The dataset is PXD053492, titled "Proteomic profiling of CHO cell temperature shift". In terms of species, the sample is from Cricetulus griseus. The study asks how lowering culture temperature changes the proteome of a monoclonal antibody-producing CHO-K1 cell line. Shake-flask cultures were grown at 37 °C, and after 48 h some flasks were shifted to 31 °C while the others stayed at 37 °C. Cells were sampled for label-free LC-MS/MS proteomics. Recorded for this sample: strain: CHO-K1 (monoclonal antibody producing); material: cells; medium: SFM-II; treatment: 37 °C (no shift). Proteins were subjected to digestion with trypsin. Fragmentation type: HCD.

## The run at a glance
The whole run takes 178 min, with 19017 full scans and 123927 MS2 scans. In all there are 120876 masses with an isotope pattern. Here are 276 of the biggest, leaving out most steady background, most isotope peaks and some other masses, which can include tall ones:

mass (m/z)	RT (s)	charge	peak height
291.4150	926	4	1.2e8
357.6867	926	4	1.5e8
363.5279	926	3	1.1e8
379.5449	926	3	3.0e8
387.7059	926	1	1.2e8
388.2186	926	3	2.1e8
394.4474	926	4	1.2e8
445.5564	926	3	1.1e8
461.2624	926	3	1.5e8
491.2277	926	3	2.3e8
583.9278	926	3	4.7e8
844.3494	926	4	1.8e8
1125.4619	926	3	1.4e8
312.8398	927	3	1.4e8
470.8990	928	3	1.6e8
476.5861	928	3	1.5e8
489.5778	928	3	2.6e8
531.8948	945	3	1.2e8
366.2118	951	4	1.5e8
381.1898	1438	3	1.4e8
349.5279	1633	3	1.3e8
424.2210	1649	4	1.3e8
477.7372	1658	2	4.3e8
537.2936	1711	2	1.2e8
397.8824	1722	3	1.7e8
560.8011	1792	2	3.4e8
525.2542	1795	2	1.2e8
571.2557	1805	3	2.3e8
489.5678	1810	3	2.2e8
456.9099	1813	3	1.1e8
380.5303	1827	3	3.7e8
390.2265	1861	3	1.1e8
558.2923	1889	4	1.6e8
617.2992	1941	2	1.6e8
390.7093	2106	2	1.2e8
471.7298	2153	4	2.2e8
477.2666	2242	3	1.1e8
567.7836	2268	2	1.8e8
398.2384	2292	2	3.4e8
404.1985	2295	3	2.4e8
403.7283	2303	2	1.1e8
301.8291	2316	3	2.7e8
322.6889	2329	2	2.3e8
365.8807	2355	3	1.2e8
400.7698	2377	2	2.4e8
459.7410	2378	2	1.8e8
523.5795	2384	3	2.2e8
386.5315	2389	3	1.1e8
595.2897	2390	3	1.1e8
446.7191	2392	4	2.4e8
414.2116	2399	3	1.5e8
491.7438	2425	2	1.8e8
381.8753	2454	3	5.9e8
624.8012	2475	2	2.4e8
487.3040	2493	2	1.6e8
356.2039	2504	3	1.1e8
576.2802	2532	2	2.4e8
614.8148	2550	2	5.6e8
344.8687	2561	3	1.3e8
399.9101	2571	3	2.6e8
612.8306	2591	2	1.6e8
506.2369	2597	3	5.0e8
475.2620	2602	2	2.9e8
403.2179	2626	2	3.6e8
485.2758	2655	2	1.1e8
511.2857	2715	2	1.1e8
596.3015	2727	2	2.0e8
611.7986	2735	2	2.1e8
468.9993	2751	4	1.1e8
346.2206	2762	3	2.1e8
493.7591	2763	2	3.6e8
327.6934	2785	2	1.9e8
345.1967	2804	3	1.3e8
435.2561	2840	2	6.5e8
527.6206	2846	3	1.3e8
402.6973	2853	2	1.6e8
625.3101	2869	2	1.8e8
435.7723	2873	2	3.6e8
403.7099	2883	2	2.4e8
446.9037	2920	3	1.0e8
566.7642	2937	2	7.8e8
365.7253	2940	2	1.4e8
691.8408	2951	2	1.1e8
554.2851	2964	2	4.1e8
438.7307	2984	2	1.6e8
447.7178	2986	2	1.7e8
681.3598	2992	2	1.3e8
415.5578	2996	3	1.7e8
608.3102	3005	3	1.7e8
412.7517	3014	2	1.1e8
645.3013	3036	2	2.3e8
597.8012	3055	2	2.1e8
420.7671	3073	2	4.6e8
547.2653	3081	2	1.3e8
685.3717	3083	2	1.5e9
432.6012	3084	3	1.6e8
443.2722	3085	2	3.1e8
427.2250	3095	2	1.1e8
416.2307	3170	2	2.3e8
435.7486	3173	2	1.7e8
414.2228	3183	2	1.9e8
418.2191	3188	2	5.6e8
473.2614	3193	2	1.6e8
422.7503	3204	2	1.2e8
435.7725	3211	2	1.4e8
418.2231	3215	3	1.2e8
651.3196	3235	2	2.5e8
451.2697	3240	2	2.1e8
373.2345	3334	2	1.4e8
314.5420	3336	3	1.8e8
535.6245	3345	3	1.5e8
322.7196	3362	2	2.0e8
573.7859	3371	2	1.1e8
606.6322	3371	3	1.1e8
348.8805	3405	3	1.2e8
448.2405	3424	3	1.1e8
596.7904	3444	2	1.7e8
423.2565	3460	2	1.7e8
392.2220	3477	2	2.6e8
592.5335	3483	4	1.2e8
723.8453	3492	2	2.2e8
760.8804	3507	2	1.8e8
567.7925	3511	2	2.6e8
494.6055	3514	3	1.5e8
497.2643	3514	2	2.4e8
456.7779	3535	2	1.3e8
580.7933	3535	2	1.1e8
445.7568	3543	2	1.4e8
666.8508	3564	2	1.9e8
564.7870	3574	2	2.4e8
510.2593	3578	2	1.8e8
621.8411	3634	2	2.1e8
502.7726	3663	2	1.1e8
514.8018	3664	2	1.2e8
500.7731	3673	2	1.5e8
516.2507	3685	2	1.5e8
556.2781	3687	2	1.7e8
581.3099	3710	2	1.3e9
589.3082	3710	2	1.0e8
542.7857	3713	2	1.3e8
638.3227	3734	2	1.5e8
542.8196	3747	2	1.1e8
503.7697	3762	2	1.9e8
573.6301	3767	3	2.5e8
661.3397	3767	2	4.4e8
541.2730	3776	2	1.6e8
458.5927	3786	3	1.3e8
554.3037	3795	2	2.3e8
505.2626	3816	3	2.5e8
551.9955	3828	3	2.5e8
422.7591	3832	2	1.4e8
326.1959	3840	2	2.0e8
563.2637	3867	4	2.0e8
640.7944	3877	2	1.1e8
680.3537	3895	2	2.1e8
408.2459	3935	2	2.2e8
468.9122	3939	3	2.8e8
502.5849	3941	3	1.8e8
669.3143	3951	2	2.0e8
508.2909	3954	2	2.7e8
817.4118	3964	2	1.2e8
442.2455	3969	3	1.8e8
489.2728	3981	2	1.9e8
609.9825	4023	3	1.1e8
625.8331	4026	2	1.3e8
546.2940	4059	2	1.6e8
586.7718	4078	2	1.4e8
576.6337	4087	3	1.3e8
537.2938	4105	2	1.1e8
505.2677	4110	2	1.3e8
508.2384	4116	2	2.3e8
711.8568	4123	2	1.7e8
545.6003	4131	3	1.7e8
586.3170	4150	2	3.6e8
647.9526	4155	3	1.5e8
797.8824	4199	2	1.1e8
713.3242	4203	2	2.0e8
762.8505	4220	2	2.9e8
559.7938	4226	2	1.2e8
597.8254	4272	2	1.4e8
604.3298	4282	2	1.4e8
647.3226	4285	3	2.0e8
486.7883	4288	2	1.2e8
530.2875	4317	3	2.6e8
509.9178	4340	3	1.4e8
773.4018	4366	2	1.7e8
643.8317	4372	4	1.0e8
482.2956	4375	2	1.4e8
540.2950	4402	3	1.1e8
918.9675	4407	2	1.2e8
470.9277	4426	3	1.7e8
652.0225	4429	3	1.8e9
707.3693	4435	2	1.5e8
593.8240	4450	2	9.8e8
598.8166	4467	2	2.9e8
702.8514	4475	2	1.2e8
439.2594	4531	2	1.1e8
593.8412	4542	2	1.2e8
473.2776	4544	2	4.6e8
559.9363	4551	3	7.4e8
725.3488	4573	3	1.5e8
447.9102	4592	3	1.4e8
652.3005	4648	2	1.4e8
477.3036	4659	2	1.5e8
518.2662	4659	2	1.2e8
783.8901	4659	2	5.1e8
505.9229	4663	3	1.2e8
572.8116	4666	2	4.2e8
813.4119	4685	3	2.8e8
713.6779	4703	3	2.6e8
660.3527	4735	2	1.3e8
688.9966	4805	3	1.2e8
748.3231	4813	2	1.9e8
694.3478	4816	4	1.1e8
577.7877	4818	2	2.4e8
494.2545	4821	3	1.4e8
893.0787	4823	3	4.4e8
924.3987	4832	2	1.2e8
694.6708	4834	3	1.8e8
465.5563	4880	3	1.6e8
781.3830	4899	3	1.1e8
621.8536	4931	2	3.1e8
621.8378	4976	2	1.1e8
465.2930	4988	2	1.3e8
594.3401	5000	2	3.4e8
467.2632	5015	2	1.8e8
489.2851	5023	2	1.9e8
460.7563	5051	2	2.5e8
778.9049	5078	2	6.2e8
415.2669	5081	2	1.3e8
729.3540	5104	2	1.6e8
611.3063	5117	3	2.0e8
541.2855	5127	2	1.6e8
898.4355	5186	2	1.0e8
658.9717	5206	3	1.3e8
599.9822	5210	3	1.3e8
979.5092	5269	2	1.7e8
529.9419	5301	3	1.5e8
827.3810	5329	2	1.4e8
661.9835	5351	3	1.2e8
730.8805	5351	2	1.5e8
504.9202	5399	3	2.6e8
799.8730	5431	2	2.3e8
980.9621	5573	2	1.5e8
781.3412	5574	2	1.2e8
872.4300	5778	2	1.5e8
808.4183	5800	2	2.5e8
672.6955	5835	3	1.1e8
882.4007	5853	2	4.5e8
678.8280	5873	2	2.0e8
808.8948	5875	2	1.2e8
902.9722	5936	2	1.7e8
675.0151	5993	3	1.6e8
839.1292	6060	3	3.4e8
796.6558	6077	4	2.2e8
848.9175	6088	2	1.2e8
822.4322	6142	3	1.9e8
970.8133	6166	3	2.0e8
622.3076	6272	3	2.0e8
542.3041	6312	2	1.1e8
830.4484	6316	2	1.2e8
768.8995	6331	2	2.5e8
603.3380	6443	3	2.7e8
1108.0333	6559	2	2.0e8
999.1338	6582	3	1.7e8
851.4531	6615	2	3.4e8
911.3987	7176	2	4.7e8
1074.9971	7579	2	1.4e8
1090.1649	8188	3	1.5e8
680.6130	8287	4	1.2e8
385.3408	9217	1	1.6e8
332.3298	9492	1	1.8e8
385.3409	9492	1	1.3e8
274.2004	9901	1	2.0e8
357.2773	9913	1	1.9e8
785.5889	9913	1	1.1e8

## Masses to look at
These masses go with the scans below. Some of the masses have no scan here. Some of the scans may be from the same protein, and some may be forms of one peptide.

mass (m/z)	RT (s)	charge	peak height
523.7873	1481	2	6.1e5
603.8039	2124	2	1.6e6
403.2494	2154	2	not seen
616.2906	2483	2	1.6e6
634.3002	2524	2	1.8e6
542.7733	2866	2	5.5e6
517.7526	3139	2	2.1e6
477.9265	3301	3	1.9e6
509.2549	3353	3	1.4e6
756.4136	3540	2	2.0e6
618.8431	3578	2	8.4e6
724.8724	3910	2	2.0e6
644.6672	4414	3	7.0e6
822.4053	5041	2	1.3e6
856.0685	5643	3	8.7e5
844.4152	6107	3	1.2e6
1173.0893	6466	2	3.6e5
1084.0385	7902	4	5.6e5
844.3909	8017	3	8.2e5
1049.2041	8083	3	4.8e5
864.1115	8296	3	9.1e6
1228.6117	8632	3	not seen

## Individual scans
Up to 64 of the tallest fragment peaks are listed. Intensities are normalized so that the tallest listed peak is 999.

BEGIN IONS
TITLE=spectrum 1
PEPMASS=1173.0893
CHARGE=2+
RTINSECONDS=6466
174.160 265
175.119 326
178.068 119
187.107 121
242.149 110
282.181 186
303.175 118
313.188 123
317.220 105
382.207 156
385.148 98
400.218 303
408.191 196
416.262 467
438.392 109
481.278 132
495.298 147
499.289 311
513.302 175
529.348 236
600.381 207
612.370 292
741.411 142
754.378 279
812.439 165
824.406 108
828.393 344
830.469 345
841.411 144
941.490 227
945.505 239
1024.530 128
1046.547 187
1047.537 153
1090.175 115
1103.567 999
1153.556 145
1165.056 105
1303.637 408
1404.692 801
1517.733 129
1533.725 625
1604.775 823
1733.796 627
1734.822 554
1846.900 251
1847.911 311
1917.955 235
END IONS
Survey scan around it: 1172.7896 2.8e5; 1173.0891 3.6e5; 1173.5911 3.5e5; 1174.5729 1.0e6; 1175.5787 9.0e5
Peak identities:
* 175.119 = y1+
* 187.107 = b2+
* 242.149 = internal LQ
* 282.181 = b3-H2O+
* 303.175 = y2+
* 313.188 = internal LQA
* 400.218 = internal SLQA
* 416.262 = y3+
* 481.278 = b5-H2O+
* 499.289 = b5+
* 529.348 = y4+
* 600.381 = y5+
* 612.370 = b6+
* 741.411 = b7+
* 812.439 = b8+
* 830.469 = y7+
* 941.490 = b9+
* 945.505 = y8+
* 1024.530 = b10-H2O+
* 1046.547 = y9+
* 1103.567 = y10+
* 1153.556 = b11-H2O+
* 1303.637 = y12+
* 1404.692 = y13+
* 1533.725 = y14+
* 1604.775 = y15+
* 1733.796 = y16+
* 1846.900 = y17+
* 1847.911 = y17+ 13C
* 1917.955 = y18+
Assignment: VSLQALEAETEAGTDTEAILQR
Conf.: confident, 99%
Other contenders: nothing close

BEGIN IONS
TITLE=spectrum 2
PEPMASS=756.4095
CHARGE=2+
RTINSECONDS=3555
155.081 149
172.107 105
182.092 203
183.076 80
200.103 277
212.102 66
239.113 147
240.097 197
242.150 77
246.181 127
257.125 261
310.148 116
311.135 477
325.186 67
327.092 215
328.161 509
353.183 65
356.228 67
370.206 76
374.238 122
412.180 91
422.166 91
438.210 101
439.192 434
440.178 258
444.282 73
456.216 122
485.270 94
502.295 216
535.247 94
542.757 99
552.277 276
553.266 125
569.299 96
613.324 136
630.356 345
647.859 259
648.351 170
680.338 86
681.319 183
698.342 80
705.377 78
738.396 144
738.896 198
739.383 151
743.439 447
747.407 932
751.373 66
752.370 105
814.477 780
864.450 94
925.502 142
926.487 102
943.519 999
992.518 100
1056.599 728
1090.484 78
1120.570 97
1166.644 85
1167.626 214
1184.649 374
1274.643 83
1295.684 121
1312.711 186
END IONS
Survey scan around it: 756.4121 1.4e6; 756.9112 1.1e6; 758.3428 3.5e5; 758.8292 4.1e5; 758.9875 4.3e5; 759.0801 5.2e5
Peak identities:
* 172.107 = a2+
* 182.092 = b2-H2O+
* 183.076 = b2-NH3+
* 200.103 = b2+
* 242.150 = internal QL
* 246.181 = y2+
* 257.125 = internal QQ
* 310.148 = b3-H2O+
* 311.135 = b3-NH3+
* 328.161 = b3+
* 356.228 = y3-H2O+
* 370.206 = internal QQL
* 374.238 = y3+
* 438.210 = b4-H2O+
* 439.192 = b4-NH3+
* 456.216 = b4+
* 485.270 = y4-NH3+
* 502.295 = y4+
* 552.277 = b5-NH3+
* 569.299 = b5+
* 613.324 = y5-NH3+
* 630.356 = y5+
* 647.859 = y11-H2O++
* 648.351 = y11-NH3++
* 680.338 = b6-H2O+
* 681.319 = b6-NH3+
* 698.342 = b6+
* 743.439 = y6+
* 747.407 = prec-H2O++
* 751.373 = b7-H2O+
* 814.477 = y7+
* 864.450 = b8-H2O+
* 925.502 = y8-H2O+
* 926.487 = y8-NH3+
* 943.519 = y8+
* 992.518 = b9-H2O+
* 1056.599 = y9+
* 1120.570 = b10-H2O+
* 1166.644 = y10-H2O+
* 1167.626 = y10-NH3+
* 1184.649 = y10+
* 1295.684 = y11-NH3+
* 1312.711 = y11+
Assignment: QAQQLEALQQQVK
Conf.: confident, 99%
Other contenders: nothing close

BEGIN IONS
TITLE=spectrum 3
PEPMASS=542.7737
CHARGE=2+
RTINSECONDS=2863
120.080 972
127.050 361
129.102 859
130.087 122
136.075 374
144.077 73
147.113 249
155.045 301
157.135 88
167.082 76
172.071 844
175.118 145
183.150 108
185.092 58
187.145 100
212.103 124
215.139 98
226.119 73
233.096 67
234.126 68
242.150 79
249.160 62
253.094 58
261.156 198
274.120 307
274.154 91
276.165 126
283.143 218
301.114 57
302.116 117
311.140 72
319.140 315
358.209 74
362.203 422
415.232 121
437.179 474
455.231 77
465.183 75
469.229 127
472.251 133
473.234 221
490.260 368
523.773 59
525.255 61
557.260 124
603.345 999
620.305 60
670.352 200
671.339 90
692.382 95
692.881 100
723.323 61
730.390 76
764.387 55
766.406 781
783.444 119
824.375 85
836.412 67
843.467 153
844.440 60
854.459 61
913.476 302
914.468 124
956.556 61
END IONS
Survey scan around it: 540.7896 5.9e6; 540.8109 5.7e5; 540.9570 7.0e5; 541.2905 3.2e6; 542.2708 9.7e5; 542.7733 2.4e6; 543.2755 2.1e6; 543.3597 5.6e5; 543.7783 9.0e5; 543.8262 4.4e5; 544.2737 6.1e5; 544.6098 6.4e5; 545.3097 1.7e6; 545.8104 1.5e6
Peak identities:
* 120.080 = Imm-F
* 129.102 = y1-H2O+
* 130.087 = y1-NH3+
* 136.075 = Imm-Y
* 144.077 = a2+
* 147.113 = y1+
* 155.045 = b2-NH3+
* 172.071 = b2+
* 242.150 = internal IQ
* 261.156 = y2+
* 283.143 = internal FY-CO
* 302.116 = b3-NH3+
* 311.140 = internal FY
* 319.140 = b3+
* 362.203 = y3+
* 472.251 = y4-H2O+
* 473.234 = y4-NH3+
* 490.260 = y4+
* 603.345 = y5+
* 766.406 = y6+
* 913.476 = y7+
Assignment: GNFYIQTNK
Conf.: confident, 99%
Other contenders: nothing close

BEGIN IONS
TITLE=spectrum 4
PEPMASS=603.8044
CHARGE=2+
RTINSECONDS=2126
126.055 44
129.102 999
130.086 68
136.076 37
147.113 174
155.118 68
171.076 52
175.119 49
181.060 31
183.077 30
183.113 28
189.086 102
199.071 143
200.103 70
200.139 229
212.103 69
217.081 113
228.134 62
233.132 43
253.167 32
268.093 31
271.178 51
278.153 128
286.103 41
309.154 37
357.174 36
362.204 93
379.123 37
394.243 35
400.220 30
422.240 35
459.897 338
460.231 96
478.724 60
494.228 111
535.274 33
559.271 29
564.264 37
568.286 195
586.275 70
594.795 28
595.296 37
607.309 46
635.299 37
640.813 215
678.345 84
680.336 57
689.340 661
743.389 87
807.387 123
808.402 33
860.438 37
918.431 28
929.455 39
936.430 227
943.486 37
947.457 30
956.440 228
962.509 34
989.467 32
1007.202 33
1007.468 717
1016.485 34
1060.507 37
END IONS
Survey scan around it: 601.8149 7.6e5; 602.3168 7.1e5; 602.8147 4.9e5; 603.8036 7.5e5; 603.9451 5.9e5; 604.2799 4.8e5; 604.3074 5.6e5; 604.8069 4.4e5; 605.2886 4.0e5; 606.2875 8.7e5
Peak identities:
* 129.102 = y1-H2O+
* 130.086 = y1-NH3+
* 147.113 = y1+
* 183.113 = b2-NH3+
* 200.139 = b2+
* 253.167 = b3-H2O+
* 271.178 = b3+
* 278.153 = y2+
* 400.220 = b4+
* 494.228 = y4+
* 568.286 = y10++
* 594.795 = prec-H2O++
* 595.296 = prec-NH3++
* 607.309 = y5+
* 678.345 = y6+
* 807.387 = y7+
* 918.431 = y8-H2O+
* 929.455 = b9+
* 936.430 = y8+
* 989.467 = y9-H2O+
* 1007.468 = y9+
* 1060.507 = b10+
Assignment: AKAEEALSEMK
Conf.: confident, 99%
Other contenders: nothing close
Further peaks fit a co-eluting peptide: ESSEPPNLPSHASDAGSK, 3+, precursor 603.95. Ions: b2+ 217.081, y4+ 362.204, y6+ 564.264, y7+ 635.299, y10+ 956.440

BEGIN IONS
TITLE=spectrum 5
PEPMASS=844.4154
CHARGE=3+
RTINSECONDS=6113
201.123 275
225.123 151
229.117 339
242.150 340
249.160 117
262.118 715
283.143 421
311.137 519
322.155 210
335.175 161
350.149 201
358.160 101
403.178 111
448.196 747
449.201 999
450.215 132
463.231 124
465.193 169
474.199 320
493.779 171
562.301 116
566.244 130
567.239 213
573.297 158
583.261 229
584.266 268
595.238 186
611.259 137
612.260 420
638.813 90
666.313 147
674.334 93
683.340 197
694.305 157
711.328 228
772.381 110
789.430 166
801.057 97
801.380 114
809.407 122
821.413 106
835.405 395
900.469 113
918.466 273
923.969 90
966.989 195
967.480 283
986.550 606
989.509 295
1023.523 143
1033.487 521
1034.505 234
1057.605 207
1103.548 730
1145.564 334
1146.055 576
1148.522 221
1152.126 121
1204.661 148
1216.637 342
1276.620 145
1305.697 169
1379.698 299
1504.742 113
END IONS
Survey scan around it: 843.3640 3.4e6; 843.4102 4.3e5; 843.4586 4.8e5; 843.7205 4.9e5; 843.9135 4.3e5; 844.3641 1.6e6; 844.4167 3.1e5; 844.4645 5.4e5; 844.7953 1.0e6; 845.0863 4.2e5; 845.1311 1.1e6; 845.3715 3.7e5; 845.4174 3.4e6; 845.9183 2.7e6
Peak identities:
* 225.123 = b2-NH3+
* 242.150 = b2+
* 566.244 = y10-NH3++
* 573.297 = y5+
* 638.813 = y11++
* 674.334 = y6+
* 809.407 = y14++
* 821.413 = y7+
* 966.989 = y17++
* 1023.523 = y18++
* 1033.487 = y9+
* 1145.564 = y20++
* 1148.522 = y10+
* 1276.620 = y11+
* 1504.742 = y13+
Assignment: LQDELSEVIDIKDPDFTPATER
Conf.: confident, 99%
Other contenders: nothing close

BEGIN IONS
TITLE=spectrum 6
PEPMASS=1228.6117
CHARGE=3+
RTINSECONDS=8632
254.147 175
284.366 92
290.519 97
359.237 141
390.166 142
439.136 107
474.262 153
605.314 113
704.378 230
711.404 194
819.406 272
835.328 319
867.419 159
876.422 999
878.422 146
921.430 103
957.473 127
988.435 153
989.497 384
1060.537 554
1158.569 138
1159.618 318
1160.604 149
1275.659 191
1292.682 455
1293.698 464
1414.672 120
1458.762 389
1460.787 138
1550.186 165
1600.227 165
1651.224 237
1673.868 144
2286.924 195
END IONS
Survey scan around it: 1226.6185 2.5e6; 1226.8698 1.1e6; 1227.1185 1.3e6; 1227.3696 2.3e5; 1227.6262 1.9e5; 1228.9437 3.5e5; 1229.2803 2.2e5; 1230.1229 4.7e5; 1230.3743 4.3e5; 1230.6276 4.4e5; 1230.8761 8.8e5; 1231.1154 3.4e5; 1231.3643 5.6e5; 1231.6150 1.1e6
Peak identities:
* 359.237 = y3+
* 390.166 = internal PYE
* 474.262 = y4+
* 605.314 = y5+
* 704.378 = y6+
* 711.404 = b7+
* 819.406 = y7+
* 876.422 = y8+
* 989.497 = y9+
* 1060.537 = y10+
* 1159.618 = y11+
* 1275.659 = b13-NH3+
* 1292.682 = b13+
* 1458.762 = y14+
Assignment: VAVVNLDPANEGLPYEC(cam)AVDVGELVALGDVMDALR
Conf.: fairly confident, 90%
Other contenders: nothing close

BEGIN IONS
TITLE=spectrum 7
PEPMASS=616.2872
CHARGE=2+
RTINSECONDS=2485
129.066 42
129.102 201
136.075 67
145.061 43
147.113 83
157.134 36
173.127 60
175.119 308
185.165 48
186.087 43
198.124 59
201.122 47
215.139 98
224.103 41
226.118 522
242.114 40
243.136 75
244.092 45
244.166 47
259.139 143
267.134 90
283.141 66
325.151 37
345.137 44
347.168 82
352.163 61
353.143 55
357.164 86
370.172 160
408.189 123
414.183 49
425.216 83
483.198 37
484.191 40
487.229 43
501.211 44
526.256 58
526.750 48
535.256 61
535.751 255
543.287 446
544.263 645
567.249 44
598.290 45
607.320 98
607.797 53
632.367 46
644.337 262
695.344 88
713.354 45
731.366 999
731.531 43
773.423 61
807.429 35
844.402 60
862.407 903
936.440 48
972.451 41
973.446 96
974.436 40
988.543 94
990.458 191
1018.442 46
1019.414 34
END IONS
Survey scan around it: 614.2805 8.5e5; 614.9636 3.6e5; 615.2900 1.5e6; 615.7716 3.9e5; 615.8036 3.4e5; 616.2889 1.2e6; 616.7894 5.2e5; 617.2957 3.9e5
Peak identities:
* 145.061 = b2+
* 175.119 = y1+
* 198.124 = internal PQ-CO
* 224.103 = b3-H2O+
* 226.118 = internal PQ
* 242.114 = b3+
* 283.141 = internal GPQ
* 347.168 = y3+
* 352.163 = b4-H2O+
* 353.143 = b4-NH3+
* 370.172 = b4+
* 414.183 = internal GPQM
* 483.198 = b5-H2O+
* 501.211 = b5+
* 526.256 = y5-NH3+
* 535.256 = y10-H2O++
* 535.751 = y10-NH3++
* 543.287 = y5+
* 544.263 = y10++
* 644.337 = y6+
* 713.354 = y7-H2O+
* 731.366 = y7+
* 844.402 = y8-H2O+
* 862.407 = y8+
* 972.451 = y9-H2O+
* 973.446 = y9-NH3+
* 990.458 = y9+
Assignment: SGPQMSTPVGDR
Conf.: confident, 99%
Other contenders: nothing close

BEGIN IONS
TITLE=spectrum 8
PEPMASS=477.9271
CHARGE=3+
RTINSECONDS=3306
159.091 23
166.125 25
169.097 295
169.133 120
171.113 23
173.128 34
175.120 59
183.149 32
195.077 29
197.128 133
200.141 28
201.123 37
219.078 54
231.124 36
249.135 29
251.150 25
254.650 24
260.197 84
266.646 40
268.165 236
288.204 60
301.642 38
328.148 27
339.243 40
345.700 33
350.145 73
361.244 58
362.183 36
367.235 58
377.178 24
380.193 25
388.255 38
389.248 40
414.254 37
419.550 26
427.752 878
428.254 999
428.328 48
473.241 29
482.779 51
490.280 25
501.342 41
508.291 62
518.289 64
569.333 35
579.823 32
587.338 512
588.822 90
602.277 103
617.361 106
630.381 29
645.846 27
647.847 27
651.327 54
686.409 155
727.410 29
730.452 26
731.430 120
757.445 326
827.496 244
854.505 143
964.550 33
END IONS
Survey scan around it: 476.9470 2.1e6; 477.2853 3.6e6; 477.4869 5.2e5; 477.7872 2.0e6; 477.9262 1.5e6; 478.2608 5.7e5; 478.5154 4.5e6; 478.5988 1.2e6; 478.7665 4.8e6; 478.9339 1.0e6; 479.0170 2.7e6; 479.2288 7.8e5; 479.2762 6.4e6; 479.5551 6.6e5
Peak identities:
* 301.642 = b5++
* 328.148 = b3-NH3+
* 388.255 = y3+
* 501.342 = y4+
* 602.277 = b5+
* 630.381 = y5+
* 731.430 = y6+
Assignment: SKEQEVTELLQK
Conf.: fairly confident, 90%
Other contenders: nothing close
Further peaks fit a co-eluting peptide: KHLEINPDHPIVETLR, 4+, precursor 478.51. Ions: y1+ 175.120, y2+ 288.204, y3+ 389.248, y4+ 518.289, y5+ 617.361, y7+ 827.496, y8+ 964.550

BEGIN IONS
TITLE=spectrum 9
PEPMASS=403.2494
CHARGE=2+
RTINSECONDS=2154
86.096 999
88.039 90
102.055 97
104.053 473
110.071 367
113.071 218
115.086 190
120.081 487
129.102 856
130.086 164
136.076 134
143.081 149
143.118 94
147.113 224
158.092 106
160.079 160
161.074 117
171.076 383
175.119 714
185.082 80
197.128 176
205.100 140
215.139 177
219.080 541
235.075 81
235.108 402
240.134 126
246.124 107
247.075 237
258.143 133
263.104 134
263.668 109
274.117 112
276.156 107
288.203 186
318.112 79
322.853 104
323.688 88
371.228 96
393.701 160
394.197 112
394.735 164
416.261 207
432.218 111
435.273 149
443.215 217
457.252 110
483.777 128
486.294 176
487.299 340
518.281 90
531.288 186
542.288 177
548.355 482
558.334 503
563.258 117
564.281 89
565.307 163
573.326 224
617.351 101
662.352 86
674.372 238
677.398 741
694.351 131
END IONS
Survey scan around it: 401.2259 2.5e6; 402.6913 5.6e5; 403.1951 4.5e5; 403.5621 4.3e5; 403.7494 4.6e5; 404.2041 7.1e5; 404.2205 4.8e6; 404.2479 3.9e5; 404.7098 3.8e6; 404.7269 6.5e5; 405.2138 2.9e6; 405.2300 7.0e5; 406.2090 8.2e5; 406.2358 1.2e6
Peak identities: none made
Assignment: unknown

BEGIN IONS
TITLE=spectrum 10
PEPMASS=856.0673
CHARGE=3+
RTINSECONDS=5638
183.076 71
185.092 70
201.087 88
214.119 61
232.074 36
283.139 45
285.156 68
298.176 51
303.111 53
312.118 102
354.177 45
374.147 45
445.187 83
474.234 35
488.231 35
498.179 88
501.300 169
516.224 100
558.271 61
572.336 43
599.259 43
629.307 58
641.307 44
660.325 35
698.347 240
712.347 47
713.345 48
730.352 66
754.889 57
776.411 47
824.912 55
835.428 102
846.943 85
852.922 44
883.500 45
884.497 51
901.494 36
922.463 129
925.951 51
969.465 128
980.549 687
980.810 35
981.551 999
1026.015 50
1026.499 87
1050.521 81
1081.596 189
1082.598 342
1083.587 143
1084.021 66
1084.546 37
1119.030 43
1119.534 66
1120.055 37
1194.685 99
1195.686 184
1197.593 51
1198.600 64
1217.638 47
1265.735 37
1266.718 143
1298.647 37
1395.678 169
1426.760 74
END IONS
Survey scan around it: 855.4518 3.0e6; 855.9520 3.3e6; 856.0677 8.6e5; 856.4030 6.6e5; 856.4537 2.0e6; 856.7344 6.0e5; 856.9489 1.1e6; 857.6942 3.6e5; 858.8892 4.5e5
Peak identities:
* 183.076 = b2-H2O+
* 201.087 = b2+
* 312.118 = b3-H2O+
* 498.179 = b5-H2O+
* 501.300 = y5+
* 572.336 = y6+
* 883.500 = y9-H2O+
* 884.497 = y9-H2O+ 13C
* 901.494 = y9+
* 925.951 = y17++
* 969.465 = y18++
* 1026.015 = y19++
* 1119.030 = y21++
* 1119.534 = y21++ 13C
* 1217.638 = y12+
Assignment: EAEADLSFDSFHSTQTDLAPSLGK
Conf.: fairly confident, 90%
Other contenders: nothing close
Further peaks fit a co-eluting peptide: AAAAC(cam)ALTPGPLADLAAR, 2+, precursor 855.45. Ions: b3+ 214.119, b4+ 285.156, b5+ 445.187, b6+ 516.224, b7+ 629.307, b8+ 730.352, y10+ 980.549, y11+ 1081.596, y12+ 1194.685

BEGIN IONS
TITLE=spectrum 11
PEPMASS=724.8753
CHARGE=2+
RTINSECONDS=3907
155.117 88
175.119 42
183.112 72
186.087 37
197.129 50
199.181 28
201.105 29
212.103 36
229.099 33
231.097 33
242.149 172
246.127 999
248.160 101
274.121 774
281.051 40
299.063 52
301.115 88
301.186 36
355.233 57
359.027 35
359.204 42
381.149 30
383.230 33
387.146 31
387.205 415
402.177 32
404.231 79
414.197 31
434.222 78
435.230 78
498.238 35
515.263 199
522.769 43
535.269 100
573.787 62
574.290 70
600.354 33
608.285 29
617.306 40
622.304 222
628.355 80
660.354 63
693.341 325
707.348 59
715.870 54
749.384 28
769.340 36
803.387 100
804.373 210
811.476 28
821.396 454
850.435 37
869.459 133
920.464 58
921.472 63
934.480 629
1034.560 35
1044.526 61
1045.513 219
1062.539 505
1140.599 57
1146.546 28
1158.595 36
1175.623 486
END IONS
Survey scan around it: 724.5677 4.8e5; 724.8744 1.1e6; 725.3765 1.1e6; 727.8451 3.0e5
Peak identities:
* 231.097 = internal ET
* 242.149 = internal LQ
* 246.127 = a2+
* 248.160 = y2+
* 274.121 = b2+
* 355.233 = internal LLQ
* 387.205 = b3+
* 434.222 = y4+
* 498.238 = b4-NH3+
* 515.263 = b4+
* 522.769 = y10-H2O++
* 535.269 = y5+
* 622.304 = y6+
* 693.341 = y7+
* 715.870 = prec-H2O++
* 803.387 = y8-H2O+
* 804.373 = y8-NH3+
* 821.396 = y8+
* 934.480 = y9+
* 1044.526 = y10-H2O+
* 1045.513 = y10-NH3+
* 1062.539 = y10+
* 1158.595 = y11-NH3+
* 1175.623 = y11+
Assignment: C(cam)LLQIQASTGETK
Conf.: confident, 99%
Other contenders: nothing close

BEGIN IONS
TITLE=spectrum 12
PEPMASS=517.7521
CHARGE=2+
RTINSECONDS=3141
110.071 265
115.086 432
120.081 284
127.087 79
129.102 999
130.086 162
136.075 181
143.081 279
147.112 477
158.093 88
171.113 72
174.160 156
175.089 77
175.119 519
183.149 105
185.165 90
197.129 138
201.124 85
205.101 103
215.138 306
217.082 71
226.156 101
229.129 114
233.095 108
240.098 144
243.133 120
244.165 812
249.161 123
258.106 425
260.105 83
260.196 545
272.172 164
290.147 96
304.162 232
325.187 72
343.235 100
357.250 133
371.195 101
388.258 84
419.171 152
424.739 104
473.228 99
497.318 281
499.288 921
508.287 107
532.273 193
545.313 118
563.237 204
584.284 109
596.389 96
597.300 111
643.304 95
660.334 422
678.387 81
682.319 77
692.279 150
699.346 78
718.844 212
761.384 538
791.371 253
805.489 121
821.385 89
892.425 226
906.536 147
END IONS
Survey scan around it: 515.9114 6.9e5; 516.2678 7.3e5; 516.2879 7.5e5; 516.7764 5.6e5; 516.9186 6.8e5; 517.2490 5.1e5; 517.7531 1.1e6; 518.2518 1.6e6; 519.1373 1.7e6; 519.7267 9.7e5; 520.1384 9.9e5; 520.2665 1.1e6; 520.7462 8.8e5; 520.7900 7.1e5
Peak identities:
* 115.086 = a2+
* 129.102 = y1-H2O+
* 130.086 = y1-NH3+
* 143.081 = b2+
* 147.112 = y1+
* 226.156 = y2-H2O+
* 244.165 = y2+
* 343.235 = y3+
* 473.228 = y9-H2O++
* 545.313 = y5+
* 643.304 = y6-NH3+
* 660.334 = y6+
* 692.279 = b7+
* 761.384 = y7+
* 892.425 = y8+
Assignment: AAMTDAMVPK
Conf.: confident, 99%
Other contenders: nothing close

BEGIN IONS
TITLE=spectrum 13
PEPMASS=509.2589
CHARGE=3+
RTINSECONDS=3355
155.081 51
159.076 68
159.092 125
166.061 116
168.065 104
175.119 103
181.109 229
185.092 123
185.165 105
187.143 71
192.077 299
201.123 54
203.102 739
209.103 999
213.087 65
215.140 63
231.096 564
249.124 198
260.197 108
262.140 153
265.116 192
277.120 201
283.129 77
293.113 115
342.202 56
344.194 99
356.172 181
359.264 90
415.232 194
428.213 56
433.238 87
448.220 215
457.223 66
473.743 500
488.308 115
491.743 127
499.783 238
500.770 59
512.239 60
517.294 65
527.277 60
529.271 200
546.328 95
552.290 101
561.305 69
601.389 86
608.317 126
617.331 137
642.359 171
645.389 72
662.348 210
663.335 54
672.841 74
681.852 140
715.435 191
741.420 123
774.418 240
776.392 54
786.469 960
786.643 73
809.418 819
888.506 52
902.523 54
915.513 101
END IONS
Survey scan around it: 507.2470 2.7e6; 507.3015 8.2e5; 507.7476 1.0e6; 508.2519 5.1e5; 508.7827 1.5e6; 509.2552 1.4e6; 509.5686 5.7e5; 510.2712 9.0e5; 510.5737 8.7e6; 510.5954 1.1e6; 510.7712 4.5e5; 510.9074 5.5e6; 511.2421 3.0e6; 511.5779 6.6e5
Peak identities:
* 265.116 = a2+
* 293.113 = b2+
* 415.232 = y4-H2O+
* 433.238 = y4+
* 517.294 = y9++
* 546.328 = y5+
* 608.317 = y11-H2O++
* 617.331 = y11++
* 645.389 = y6+
* 672.841 = y12-H2O++
* 681.852 = y12++
* 902.523 = y8+
Assignment: YEEAMKEVLSAQK
Conf.: fairly confident, 90%
Other contenders: nothing close

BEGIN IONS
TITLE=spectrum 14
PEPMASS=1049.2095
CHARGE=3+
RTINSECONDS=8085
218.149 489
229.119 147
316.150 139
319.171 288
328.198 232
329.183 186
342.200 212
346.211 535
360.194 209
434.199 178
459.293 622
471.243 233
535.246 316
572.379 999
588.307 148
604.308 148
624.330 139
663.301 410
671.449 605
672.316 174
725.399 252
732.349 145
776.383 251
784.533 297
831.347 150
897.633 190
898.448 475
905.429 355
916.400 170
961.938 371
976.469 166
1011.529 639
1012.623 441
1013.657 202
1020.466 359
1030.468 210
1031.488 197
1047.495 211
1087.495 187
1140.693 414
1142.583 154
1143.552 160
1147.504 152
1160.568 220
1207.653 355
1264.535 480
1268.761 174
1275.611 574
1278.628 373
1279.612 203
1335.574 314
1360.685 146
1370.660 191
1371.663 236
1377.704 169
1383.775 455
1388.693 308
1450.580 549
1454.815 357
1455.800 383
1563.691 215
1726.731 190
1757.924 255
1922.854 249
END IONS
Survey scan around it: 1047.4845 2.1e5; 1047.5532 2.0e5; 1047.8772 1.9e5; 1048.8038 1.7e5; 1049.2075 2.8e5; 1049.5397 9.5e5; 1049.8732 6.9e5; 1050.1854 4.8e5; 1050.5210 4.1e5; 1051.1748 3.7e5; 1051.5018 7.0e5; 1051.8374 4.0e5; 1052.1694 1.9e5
Peak identities:
* 218.149 = y2+
* 229.119 = internal LD
* 316.150 = internal DSL
* 328.198 = y3-H2O+
* 329.183 = y3-NH3+
* 342.200 = internal LLD
* 346.211 = y3+
* 459.293 = y4+
* 572.379 = y5+
* 671.449 = y6+
* 732.349 = b8+
* 784.533 = y7+
* 916.400 = b10-H2O+
* 1012.623 = y9+
* 1030.468 = b11-NH3+
* 1047.495 = b11+
* 1140.693 = y10+
* 1142.583 = b12-H2O+
* 1143.552 = b12-NH3+
* 1160.568 = b12+
* 1207.653 = y22++
* 1268.761 = y11+
* 1275.611 = b13+
* 1370.660 = b14-H2O+
* 1371.663 = b14-NH3+
* 1383.775 = y12+
* 1388.693 = b14+
* 1454.815 = y13+
* 1757.924 = y16+
Assignment: LSNSTTGADSLLDISSEADQQDLLVLLQAK
Conf.: confident, 99%
Other contenders: nothing close

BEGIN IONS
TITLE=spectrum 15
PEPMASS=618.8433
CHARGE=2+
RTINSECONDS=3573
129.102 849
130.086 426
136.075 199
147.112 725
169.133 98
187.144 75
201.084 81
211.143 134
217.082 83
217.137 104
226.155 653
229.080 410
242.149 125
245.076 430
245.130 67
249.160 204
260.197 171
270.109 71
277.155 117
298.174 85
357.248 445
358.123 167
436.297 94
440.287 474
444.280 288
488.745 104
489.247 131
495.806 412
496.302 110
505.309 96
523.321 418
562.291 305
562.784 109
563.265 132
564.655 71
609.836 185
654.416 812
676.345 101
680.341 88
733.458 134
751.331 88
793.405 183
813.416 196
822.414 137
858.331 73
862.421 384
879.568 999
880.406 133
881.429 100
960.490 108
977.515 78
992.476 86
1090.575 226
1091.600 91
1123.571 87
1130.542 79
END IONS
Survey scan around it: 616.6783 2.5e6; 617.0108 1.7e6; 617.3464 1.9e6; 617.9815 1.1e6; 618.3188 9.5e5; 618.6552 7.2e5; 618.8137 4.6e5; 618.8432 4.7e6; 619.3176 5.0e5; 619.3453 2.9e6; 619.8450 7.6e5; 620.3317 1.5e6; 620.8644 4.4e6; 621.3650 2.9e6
Peak identities:
* 129.102 = y1-H2O+
* 130.086 = y1-NH3+
* 147.112 = y1+
* 201.084 = a2+
* 211.143 = internal PI
* 217.082 = internal DE-CO
* 226.155 = internal PK
* 229.080 = b2+
* 245.076 = internal DE
* 260.197 = y2+
* 298.174 = internal PIS
* 357.248 = y3+
* 358.123 = b3+
* 440.287 = y8++
* 444.280 = y4+
* 489.247 = b9++
* 495.806 = y9-H2O++
* 523.321 = internal PKPIS
* 609.836 = prec-H2O++
* 654.416 = y6+
* 793.405 = b7+
* 862.421 = b8-H2O+
* 879.568 = y8+
* 1090.575 = b10+
Assignment: (ac)-ADEPKPISPLK
Conf.: confident, 99%
Other contenders: nothing close

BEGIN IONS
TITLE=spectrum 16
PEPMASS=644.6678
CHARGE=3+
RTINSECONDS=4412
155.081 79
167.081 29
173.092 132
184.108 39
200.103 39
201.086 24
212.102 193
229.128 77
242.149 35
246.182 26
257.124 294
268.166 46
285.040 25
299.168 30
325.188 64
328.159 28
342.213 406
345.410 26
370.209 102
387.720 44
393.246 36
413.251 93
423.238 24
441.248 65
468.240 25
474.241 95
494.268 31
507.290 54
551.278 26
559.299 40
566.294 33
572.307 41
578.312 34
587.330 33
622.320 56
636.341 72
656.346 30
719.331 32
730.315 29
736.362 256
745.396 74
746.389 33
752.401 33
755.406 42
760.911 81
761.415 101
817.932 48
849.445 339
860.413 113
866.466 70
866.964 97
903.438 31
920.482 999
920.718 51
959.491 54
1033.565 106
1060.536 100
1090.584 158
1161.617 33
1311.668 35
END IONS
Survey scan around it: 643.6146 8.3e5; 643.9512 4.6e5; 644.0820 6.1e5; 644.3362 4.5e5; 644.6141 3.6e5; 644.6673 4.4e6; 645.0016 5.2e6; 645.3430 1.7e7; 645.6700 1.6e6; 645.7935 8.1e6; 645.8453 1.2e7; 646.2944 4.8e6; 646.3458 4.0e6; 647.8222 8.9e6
Peak identities:
* 173.092 = a2+
* 201.086 = b2+
* 474.241 = y4+
* 578.312 = y11-H2O++
* 587.330 = y5+
* 622.320 = b6+
* 745.396 = y7+
* 752.401 = y14-NH3++
* 760.911 = y14++
* 761.415 = y14++ 13C
* 817.932 = y15++
* 860.413 = y8+
* 866.466 = y16++
* 866.964 = y16++ 13C
* 959.491 = y9+
* 1060.536 = y10+
Assignment: EAPNPIHLTVDTGLQNGR
Conf.: confident, 99%
Other contenders: nothing close

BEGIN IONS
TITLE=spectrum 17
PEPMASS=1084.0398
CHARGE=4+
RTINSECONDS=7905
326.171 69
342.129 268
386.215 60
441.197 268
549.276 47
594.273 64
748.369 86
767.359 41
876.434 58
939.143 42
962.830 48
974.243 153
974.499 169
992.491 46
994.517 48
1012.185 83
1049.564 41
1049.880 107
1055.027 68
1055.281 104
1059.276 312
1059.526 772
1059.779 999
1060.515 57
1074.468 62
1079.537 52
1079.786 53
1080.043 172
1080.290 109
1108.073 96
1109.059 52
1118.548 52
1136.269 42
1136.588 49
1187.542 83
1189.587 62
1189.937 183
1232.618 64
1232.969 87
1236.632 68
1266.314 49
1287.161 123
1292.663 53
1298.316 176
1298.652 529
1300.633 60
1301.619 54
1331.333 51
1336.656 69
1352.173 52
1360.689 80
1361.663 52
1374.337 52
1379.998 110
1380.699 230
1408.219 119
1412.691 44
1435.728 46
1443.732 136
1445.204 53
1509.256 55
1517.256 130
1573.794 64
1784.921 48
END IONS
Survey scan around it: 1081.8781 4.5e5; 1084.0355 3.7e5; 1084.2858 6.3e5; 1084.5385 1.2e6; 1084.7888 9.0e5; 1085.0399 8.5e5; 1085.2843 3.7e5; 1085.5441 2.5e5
Peak identities:
* 326.171 = b3+
* 342.129 = internal PED
* 386.215 = y3+
* 441.197 = b4+
* 549.276 = y4+
* 748.369 = y6+
* 767.359 = b7+
* 876.434 = y7+
* 939.143 = y23+++
* 962.830 = y24+++
* 1059.276 = y35++++
* 1059.526 = y35++++ 13C
* 1059.779 = y35++++ 13C2
* 1074.468 = b9+
* 1079.537 = prec-H2O++++
* 1079.786 = prec-NH3++++
* 1080.043 = prec-NH3++++ 13C
* 1080.290 = prec-NH3++++ 13C2
* 1108.073 = y18++
* 1118.548 = y9+
* 1136.269 = y28+++
* 1187.542 = b10+
* 1189.587 = y29+++
* 1236.632 = y20++
* 1287.161 = b22++
* 1298.316 = y32+++
* 1298.652 = y32+++ 13C
* 1300.633 = b11+
* 1336.656 = y33+++
* 1360.689 = y11+
* 1408.219 = y23++
* 1443.732 = y24++
* 1517.256 = y25++
* 1573.794 = y26++
Assignment: VPEDPTQC(cam)FLLFANQTEKDIILREDLEELQAQYPNR
Conf.: confident, 99%
Other contenders: nothing close

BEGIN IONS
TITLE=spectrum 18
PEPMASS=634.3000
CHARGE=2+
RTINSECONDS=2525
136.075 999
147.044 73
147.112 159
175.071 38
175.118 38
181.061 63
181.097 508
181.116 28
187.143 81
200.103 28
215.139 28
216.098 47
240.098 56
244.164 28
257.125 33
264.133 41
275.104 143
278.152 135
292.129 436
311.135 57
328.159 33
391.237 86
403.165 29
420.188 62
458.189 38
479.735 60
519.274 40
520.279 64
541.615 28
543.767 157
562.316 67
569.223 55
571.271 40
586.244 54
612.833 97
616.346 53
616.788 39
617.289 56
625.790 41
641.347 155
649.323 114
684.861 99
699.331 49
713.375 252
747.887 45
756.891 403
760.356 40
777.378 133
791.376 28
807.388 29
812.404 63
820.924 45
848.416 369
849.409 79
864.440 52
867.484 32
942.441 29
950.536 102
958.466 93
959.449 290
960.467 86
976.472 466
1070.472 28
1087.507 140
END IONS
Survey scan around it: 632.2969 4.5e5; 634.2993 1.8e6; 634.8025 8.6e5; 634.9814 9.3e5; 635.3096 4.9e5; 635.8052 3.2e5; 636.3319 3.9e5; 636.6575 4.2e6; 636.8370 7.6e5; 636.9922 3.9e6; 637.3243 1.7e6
Peak identities:
* 136.075 = Imm-Y
* 147.112 = y1+
* 200.103 = internal QA
* 257.125 = internal QQ
* 264.133 = a2+
* 275.104 = b2-NH3+
* 278.152 = y2+
* 292.129 = b2+
* 328.159 = internal QQA
* 391.237 = y3+
* 403.165 = b3-NH3+
* 420.188 = b3+
* 458.189 = internal AQEE
* 479.735 = y8-H2O++
* 520.279 = y4+
* 543.767 = y9-H2O++
* 625.790 = prec-NH3++
* 649.323 = y5+
* 760.356 = y6-NH3+
* 777.378 = y6+
* 848.416 = y7+
* 958.466 = y8-H2O+
* 959.449 = y8-NH3+
* 976.472 = y8+
* 1087.507 = y9-NH3+
Assignment: YQQAQEEIMK
Conf.: confident, 99%
Other contenders: nothing close

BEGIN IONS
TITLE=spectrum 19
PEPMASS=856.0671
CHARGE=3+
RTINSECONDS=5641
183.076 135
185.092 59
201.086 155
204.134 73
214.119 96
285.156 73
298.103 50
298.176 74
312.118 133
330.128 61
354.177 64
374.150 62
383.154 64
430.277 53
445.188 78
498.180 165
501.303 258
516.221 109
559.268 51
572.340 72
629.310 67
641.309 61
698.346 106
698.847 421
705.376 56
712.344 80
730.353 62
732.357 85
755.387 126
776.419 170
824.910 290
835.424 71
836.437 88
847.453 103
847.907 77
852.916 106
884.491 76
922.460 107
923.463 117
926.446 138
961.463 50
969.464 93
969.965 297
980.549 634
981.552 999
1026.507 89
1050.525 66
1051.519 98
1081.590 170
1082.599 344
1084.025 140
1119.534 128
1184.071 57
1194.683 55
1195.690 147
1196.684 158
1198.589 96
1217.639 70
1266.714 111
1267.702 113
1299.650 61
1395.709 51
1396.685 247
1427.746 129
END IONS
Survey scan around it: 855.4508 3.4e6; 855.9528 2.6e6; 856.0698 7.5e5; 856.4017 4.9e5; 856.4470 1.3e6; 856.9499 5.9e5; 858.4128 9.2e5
Same precursor as scan 10 and at about the same time. Recurring here: scan 10's b2+, y5+, y6+, y12+ and y18++.
Peak identities:
* 183.076 = b2-H2O+
* 201.086 = b2+
* 204.134 = y2+
* 312.118 = b3-H2O+
* 330.128 = b3+
* 383.154 = b4-H2O+
* 498.180 = b5-H2O+
* 501.303 = y5+
* 572.340 = y6+
* 969.464 = y18++
* 1217.639 = y12+
Assignment: EAEADLSFDSFHSTQTDLAPSLGK
Conf.: fairly confident, 90%
Other contenders: nothing close
Further peaks fit a co-eluting peptide: AAAAC(cam)ALTPGPLADLAAR, 2+, precursor 855.45. Ions: b3+ 214.119, b4+ 285.156, y4+ 430.277, b5+ 445.188, b6+ 516.221, b7+ 629.310, b8+ 730.353, y10+ 980.549, y12+ 1194.683

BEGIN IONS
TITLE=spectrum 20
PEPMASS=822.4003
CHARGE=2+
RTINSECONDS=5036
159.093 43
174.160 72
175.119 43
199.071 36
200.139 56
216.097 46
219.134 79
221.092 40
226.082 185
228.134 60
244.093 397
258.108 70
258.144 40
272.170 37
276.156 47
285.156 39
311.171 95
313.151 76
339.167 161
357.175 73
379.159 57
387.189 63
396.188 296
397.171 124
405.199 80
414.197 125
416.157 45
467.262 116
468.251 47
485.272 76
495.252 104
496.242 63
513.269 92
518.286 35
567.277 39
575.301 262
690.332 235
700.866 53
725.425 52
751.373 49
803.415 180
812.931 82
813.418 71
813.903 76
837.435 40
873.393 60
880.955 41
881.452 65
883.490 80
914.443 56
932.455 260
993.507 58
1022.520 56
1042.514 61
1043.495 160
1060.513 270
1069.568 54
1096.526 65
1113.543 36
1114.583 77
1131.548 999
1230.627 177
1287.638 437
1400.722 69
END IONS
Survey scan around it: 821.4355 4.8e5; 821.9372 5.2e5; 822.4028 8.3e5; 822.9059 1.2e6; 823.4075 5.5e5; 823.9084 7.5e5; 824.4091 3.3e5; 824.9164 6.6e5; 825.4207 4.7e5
Peak identities:
* 200.139 = internal NL-CO
* 216.097 = a2+
* 226.082 = b2-H2O+
* 228.134 = internal NL
* 244.093 = b2+
* 258.108 = internal QE
* 258.144 = y2-H2O+
* 276.156 = y2+
* 285.156 = internal NLG
* 339.167 = b3-H2O+
* 357.175 = b3+
* 387.189 = y3-H2O+
* 396.188 = b4-H2O+
* 397.171 = b4-NH3+
* 405.199 = y3+
* 414.197 = b4+
* 485.272 = a5+
* 495.252 = b5-H2O+
* 496.242 = b5-NH3+
* 513.269 = b5+
* 518.286 = y4+
* 567.277 = b6-NH3+
* 575.301 = y5+
* 690.332 = y6+
* 700.866 = y13++
* 803.415 = y7+
* 813.418 = prec-H2O++
* 813.903 = prec-NH3++
* 914.443 = y8-H2O+
* 932.455 = y8+
* 1042.514 = y9-H2O+
* 1043.495 = y9-NH3+
* 1060.513 = y9+
* 1113.543 = y10-H2O+
* 1131.548 = y10+
* 1230.627 = y11+
* 1287.638 = y12+
* 1400.722 = y13+
Assignment: ENLGVAQEIDGLEEK
Conf.: fairly confident, 90%
Other contenders: nothing close

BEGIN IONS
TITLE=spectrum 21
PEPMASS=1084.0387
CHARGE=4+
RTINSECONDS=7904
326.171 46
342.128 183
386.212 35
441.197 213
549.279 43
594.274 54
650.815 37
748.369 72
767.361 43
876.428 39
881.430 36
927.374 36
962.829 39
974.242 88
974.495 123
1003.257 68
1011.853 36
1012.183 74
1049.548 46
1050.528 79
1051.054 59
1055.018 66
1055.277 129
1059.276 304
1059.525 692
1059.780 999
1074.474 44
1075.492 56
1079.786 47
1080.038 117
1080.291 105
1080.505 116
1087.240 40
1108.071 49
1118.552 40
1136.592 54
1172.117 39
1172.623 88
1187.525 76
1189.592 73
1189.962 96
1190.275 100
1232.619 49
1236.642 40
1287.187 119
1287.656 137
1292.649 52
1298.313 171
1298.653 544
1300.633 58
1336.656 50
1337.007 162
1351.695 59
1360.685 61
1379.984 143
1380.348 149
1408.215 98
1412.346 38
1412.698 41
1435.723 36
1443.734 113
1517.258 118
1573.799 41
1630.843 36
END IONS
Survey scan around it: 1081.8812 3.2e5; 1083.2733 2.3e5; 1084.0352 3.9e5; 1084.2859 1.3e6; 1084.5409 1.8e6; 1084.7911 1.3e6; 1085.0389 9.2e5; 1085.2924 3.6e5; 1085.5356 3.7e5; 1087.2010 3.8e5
Same precursor as scan 17 and at about the same time. Recurring here: scan 17's y24++, y24+++, y25++, y26++, y29+++, y32+++, y33+++ and y35++++.
Peak identities:
* 326.171 = b3+
* 342.128 = internal PED
* 386.212 = y3+
* 441.197 = b4+
* 549.279 = y4+
* 748.369 = y6+
* 767.361 = b7+
* 876.428 = y7+
* 927.374 = b8+
* 962.829 = y24+++
* 1011.853 = y25+++
* 1012.183 = y25+++ 13C
* 1049.548 = y26+++
* 1059.276 = y35++++
* 1059.525 = y35++++ 13C
* 1059.780 = y35++++ 13C2
* 1074.474 = b9+
* 1079.786 = prec-NH3++++
* 1080.038 = prec-NH3++++ 13C
* 1080.291 = prec-NH3++++ 13C2
* 1087.240 = y27+++
* 1108.071 = y18++
* 1118.552 = y9+
* 1172.117 = y19++
* 1172.623 = y19++ 13C
* 1187.525 = b10+
* 1189.592 = y29+++
* 1236.642 = y20++
* 1287.187 = y21++
* 1298.313 = y32+++
* 1298.653 = y32+++ 13C
* 1300.633 = b11+
* 1336.656 = y33+++
* 1360.685 = y11+
* 1408.215 = y23++
* 1443.734 = y24++
* 1517.258 = y25++
* 1573.799 = y26++
Assignment: VPEDPTQC(cam)FLLFANQTEKDIILREDLEELQAQYPNR
Conf.: confident, 99%
Other contenders: nothing close

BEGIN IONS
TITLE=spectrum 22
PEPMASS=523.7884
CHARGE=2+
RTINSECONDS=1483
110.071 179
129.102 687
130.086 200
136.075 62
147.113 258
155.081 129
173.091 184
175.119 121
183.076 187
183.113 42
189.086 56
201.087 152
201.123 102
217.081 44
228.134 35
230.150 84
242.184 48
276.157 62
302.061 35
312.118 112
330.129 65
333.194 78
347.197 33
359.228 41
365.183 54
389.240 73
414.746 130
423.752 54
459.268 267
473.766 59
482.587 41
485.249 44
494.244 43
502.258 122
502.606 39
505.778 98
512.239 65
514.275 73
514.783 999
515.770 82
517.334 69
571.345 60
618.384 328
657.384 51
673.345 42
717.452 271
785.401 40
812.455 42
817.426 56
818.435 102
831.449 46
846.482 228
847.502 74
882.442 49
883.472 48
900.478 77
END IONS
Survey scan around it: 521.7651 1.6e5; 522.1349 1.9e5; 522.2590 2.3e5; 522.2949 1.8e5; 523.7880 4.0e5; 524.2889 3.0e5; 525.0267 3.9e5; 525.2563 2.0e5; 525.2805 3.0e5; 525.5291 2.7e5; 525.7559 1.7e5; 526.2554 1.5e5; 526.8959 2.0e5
Peak identities:
* 129.102 = y1-H2O+
* 130.086 = y1-NH3+
* 147.113 = y1+
* 173.091 = a2+
* 183.076 = b2-H2O+
* 183.113 = internal VT-H2O
* 201.087 = b2+
* 201.123 = internal VT
* 230.150 = internal TK
* 276.157 = y2+
* 312.118 = b3-H2O+
* 330.129 = b3+
* 359.228 = y6++
* 389.240 = y3+
* 414.746 = y7-H2O++
* 423.752 = y7++
* 459.268 = y8++
* 512.239 = b5-H2O+
* 514.783 = prec-H2O++
* 517.334 = y4+
* 618.384 = y5+
* 717.452 = y6+
* 846.482 = y7+
* 882.442 = b8-H2O+
* 900.478 = b8+
Assignment: EAEVTKLEK
Conf.: confident, 99%
Other contenders: nothing close

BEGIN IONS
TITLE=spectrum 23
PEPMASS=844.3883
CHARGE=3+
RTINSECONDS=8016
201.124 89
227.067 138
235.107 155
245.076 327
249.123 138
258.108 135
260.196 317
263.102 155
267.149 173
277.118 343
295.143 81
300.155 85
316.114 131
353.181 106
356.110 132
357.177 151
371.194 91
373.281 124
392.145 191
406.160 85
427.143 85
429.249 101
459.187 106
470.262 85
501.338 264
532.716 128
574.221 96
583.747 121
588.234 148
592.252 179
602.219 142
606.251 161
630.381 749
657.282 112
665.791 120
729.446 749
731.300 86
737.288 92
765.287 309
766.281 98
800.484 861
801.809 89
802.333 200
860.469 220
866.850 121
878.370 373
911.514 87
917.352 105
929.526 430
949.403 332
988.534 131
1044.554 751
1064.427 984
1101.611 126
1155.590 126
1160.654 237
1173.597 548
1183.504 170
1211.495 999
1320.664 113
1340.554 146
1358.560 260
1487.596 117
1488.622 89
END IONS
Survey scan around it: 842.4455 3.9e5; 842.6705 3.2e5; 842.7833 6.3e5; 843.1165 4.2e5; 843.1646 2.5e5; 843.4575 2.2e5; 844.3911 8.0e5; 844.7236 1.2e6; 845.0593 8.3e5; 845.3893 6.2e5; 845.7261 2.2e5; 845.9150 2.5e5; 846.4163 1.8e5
Peak identities:
* 227.067 = internal ED-H2O
* 235.107 = a2+
* 245.076 = internal ED
* 249.123 = internal FE-CO
* 258.108 = internal EQ
* 260.196 = y2+
* 263.102 = b2+
* 267.149 = internal FF-CO
* 277.118 = internal FE
* 295.143 = internal FF
* 300.155 = internal LAD
* 316.114 = internal DEA
* 353.181 = internal EQI-H2O
* 357.177 = internal VEQ
* 371.194 = internal EQI
* 373.281 = y3+
* 392.145 = internal FED
* 470.262 = internal VEQI
* 501.338 = y4+
* 532.716 = b9++
* 574.221 = a5+
* 602.219 = b5+
* 606.251 = b10++
* 630.381 = y5+
* 729.446 = y6+
* 737.288 = a6+
* 765.287 = b6+
* 800.484 = y7+
* 878.370 = b7+
* 911.514 = y8-H2O+
* 929.526 = y8+
* 949.403 = b8+
* 1044.554 = y9+
* 1064.427 = b9+
* 1155.590 = y10-H2O+
* 1173.597 = y10+
* 1183.504 = a10+
* 1211.495 = b10+
* 1320.664 = y11+
* 1340.554 = b11-H2O+
* 1358.560 = b11+
* 1487.596 = b12+
Assignment: FDSDHYLADFFEDEAVEQILK
Conf.: confident, 99%
Other contenders: nothing close

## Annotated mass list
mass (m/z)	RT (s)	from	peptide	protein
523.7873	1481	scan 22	EAEVTKLEK	Ankycorbin (G3HKF3)
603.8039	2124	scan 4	AKAEEALSEMK	Ankycorbin (G3HKF3)
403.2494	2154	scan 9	unassigned	-
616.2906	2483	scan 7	SGPQMSTPVGDR	Uncharacterized protein KIAA1522 homolog isoform X2 (A0A9J7FCF9)
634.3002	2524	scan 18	YQQAQEEIMK	Ankycorbin (G3HKF3)
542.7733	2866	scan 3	GNFYIQTNK	NADH-cytochrome b5 reductase (G3H3L4)
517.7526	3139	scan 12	AAMTDAMVPK	Ankycorbin (G3HKF3)
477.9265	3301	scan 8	SKEQEVTELLQK	Ankycorbin (G3HKF3)
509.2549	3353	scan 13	YEEAMKEVLSAQK	Ankycorbin (G3HKF3)
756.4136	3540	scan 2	QAQQLEALQQQVK	Ankycorbin (G3HKF3)
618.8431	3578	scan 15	(ac)-ADEPKPISPLK	cAMP-dependent protein kinase type II-alpha regulatory subunit (A0A061I570)
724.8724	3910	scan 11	C(cam)LLQIQASTGETK	a variant or close relative of cAMP-dependent protein kinase type II-alpha regulatory subunit (A0A061I570)
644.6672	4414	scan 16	EAPNPIHLTVDTGLQNGR	Eif3f
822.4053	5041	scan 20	ENLGVAQEIDGLEEK	Ccdc167
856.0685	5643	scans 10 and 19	EAEADLSFDSFHSTQTDLAPSLGK	Ankycorbin (G3HKF3)
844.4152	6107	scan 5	LQDELSEVIDIKDPDFTPATER	Shq1
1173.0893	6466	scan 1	VSLQALEAETEAGTDTEAILQR	Uncharacterized protein KIAA1522 homolog isoform X2 (A0A9J7FCF9)
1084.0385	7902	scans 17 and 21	VPEDPTQC(cam)FLLFANQTEKDIILREDLEELQAQYPNR	NADH-cytochrome b5 reductase (G3H3L4)
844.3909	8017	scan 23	FDSDHYLADFFEDEAVEQILK	Shq1
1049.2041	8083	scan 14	LSNSTTGADSLLDISSEADQQDLLVLLQAK	Ankycorbin (G3HKF3)
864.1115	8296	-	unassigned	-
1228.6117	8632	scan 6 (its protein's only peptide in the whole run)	VAVVNLDPANEGLPYEC(cam)AVDVGELVALGDVMDALR	Gpn2 (rests on one peptide)

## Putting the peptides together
- Scans 1 and 7: 2 peptides of Uncharacterized protein KIAA1522 homolog isoform X2 (Kiaa1522, A0A9J7FCF9). These scans cover residues 270-291 and 643-654 of its 1081 residues.
- Scans 2, 4, 8, 10, 12, 13, 14, 18, 19 and 22: 9 peptides of Ankycorbin (I79_011173, G3HKF3). These scans cover residues 297-326, 348-371, 462-474, 571-580, 662-672, 731-739, 746-755, 813-824 and 883-895 of its 949 residues.
- Scans 3, 17 and 21: 2 peptides of NADH-cytochrome b5 reductase (LOC100752211, G3H3L4). These scans cover residues 159-167 and 201-236 of its 305 residues.
- Scans 5 and 23: 2 peptides of Protein SHQ1 homolog (Shq1, G3GS48). These scans cover residues 163-184 and 196-216 of its 567 residues.
- Scans 11 and 15: 2 peptides of cAMP-dependent protein kinase type II-alpha regulatory subunit (H671_4g13289, A0A061I570) or of its close relatives.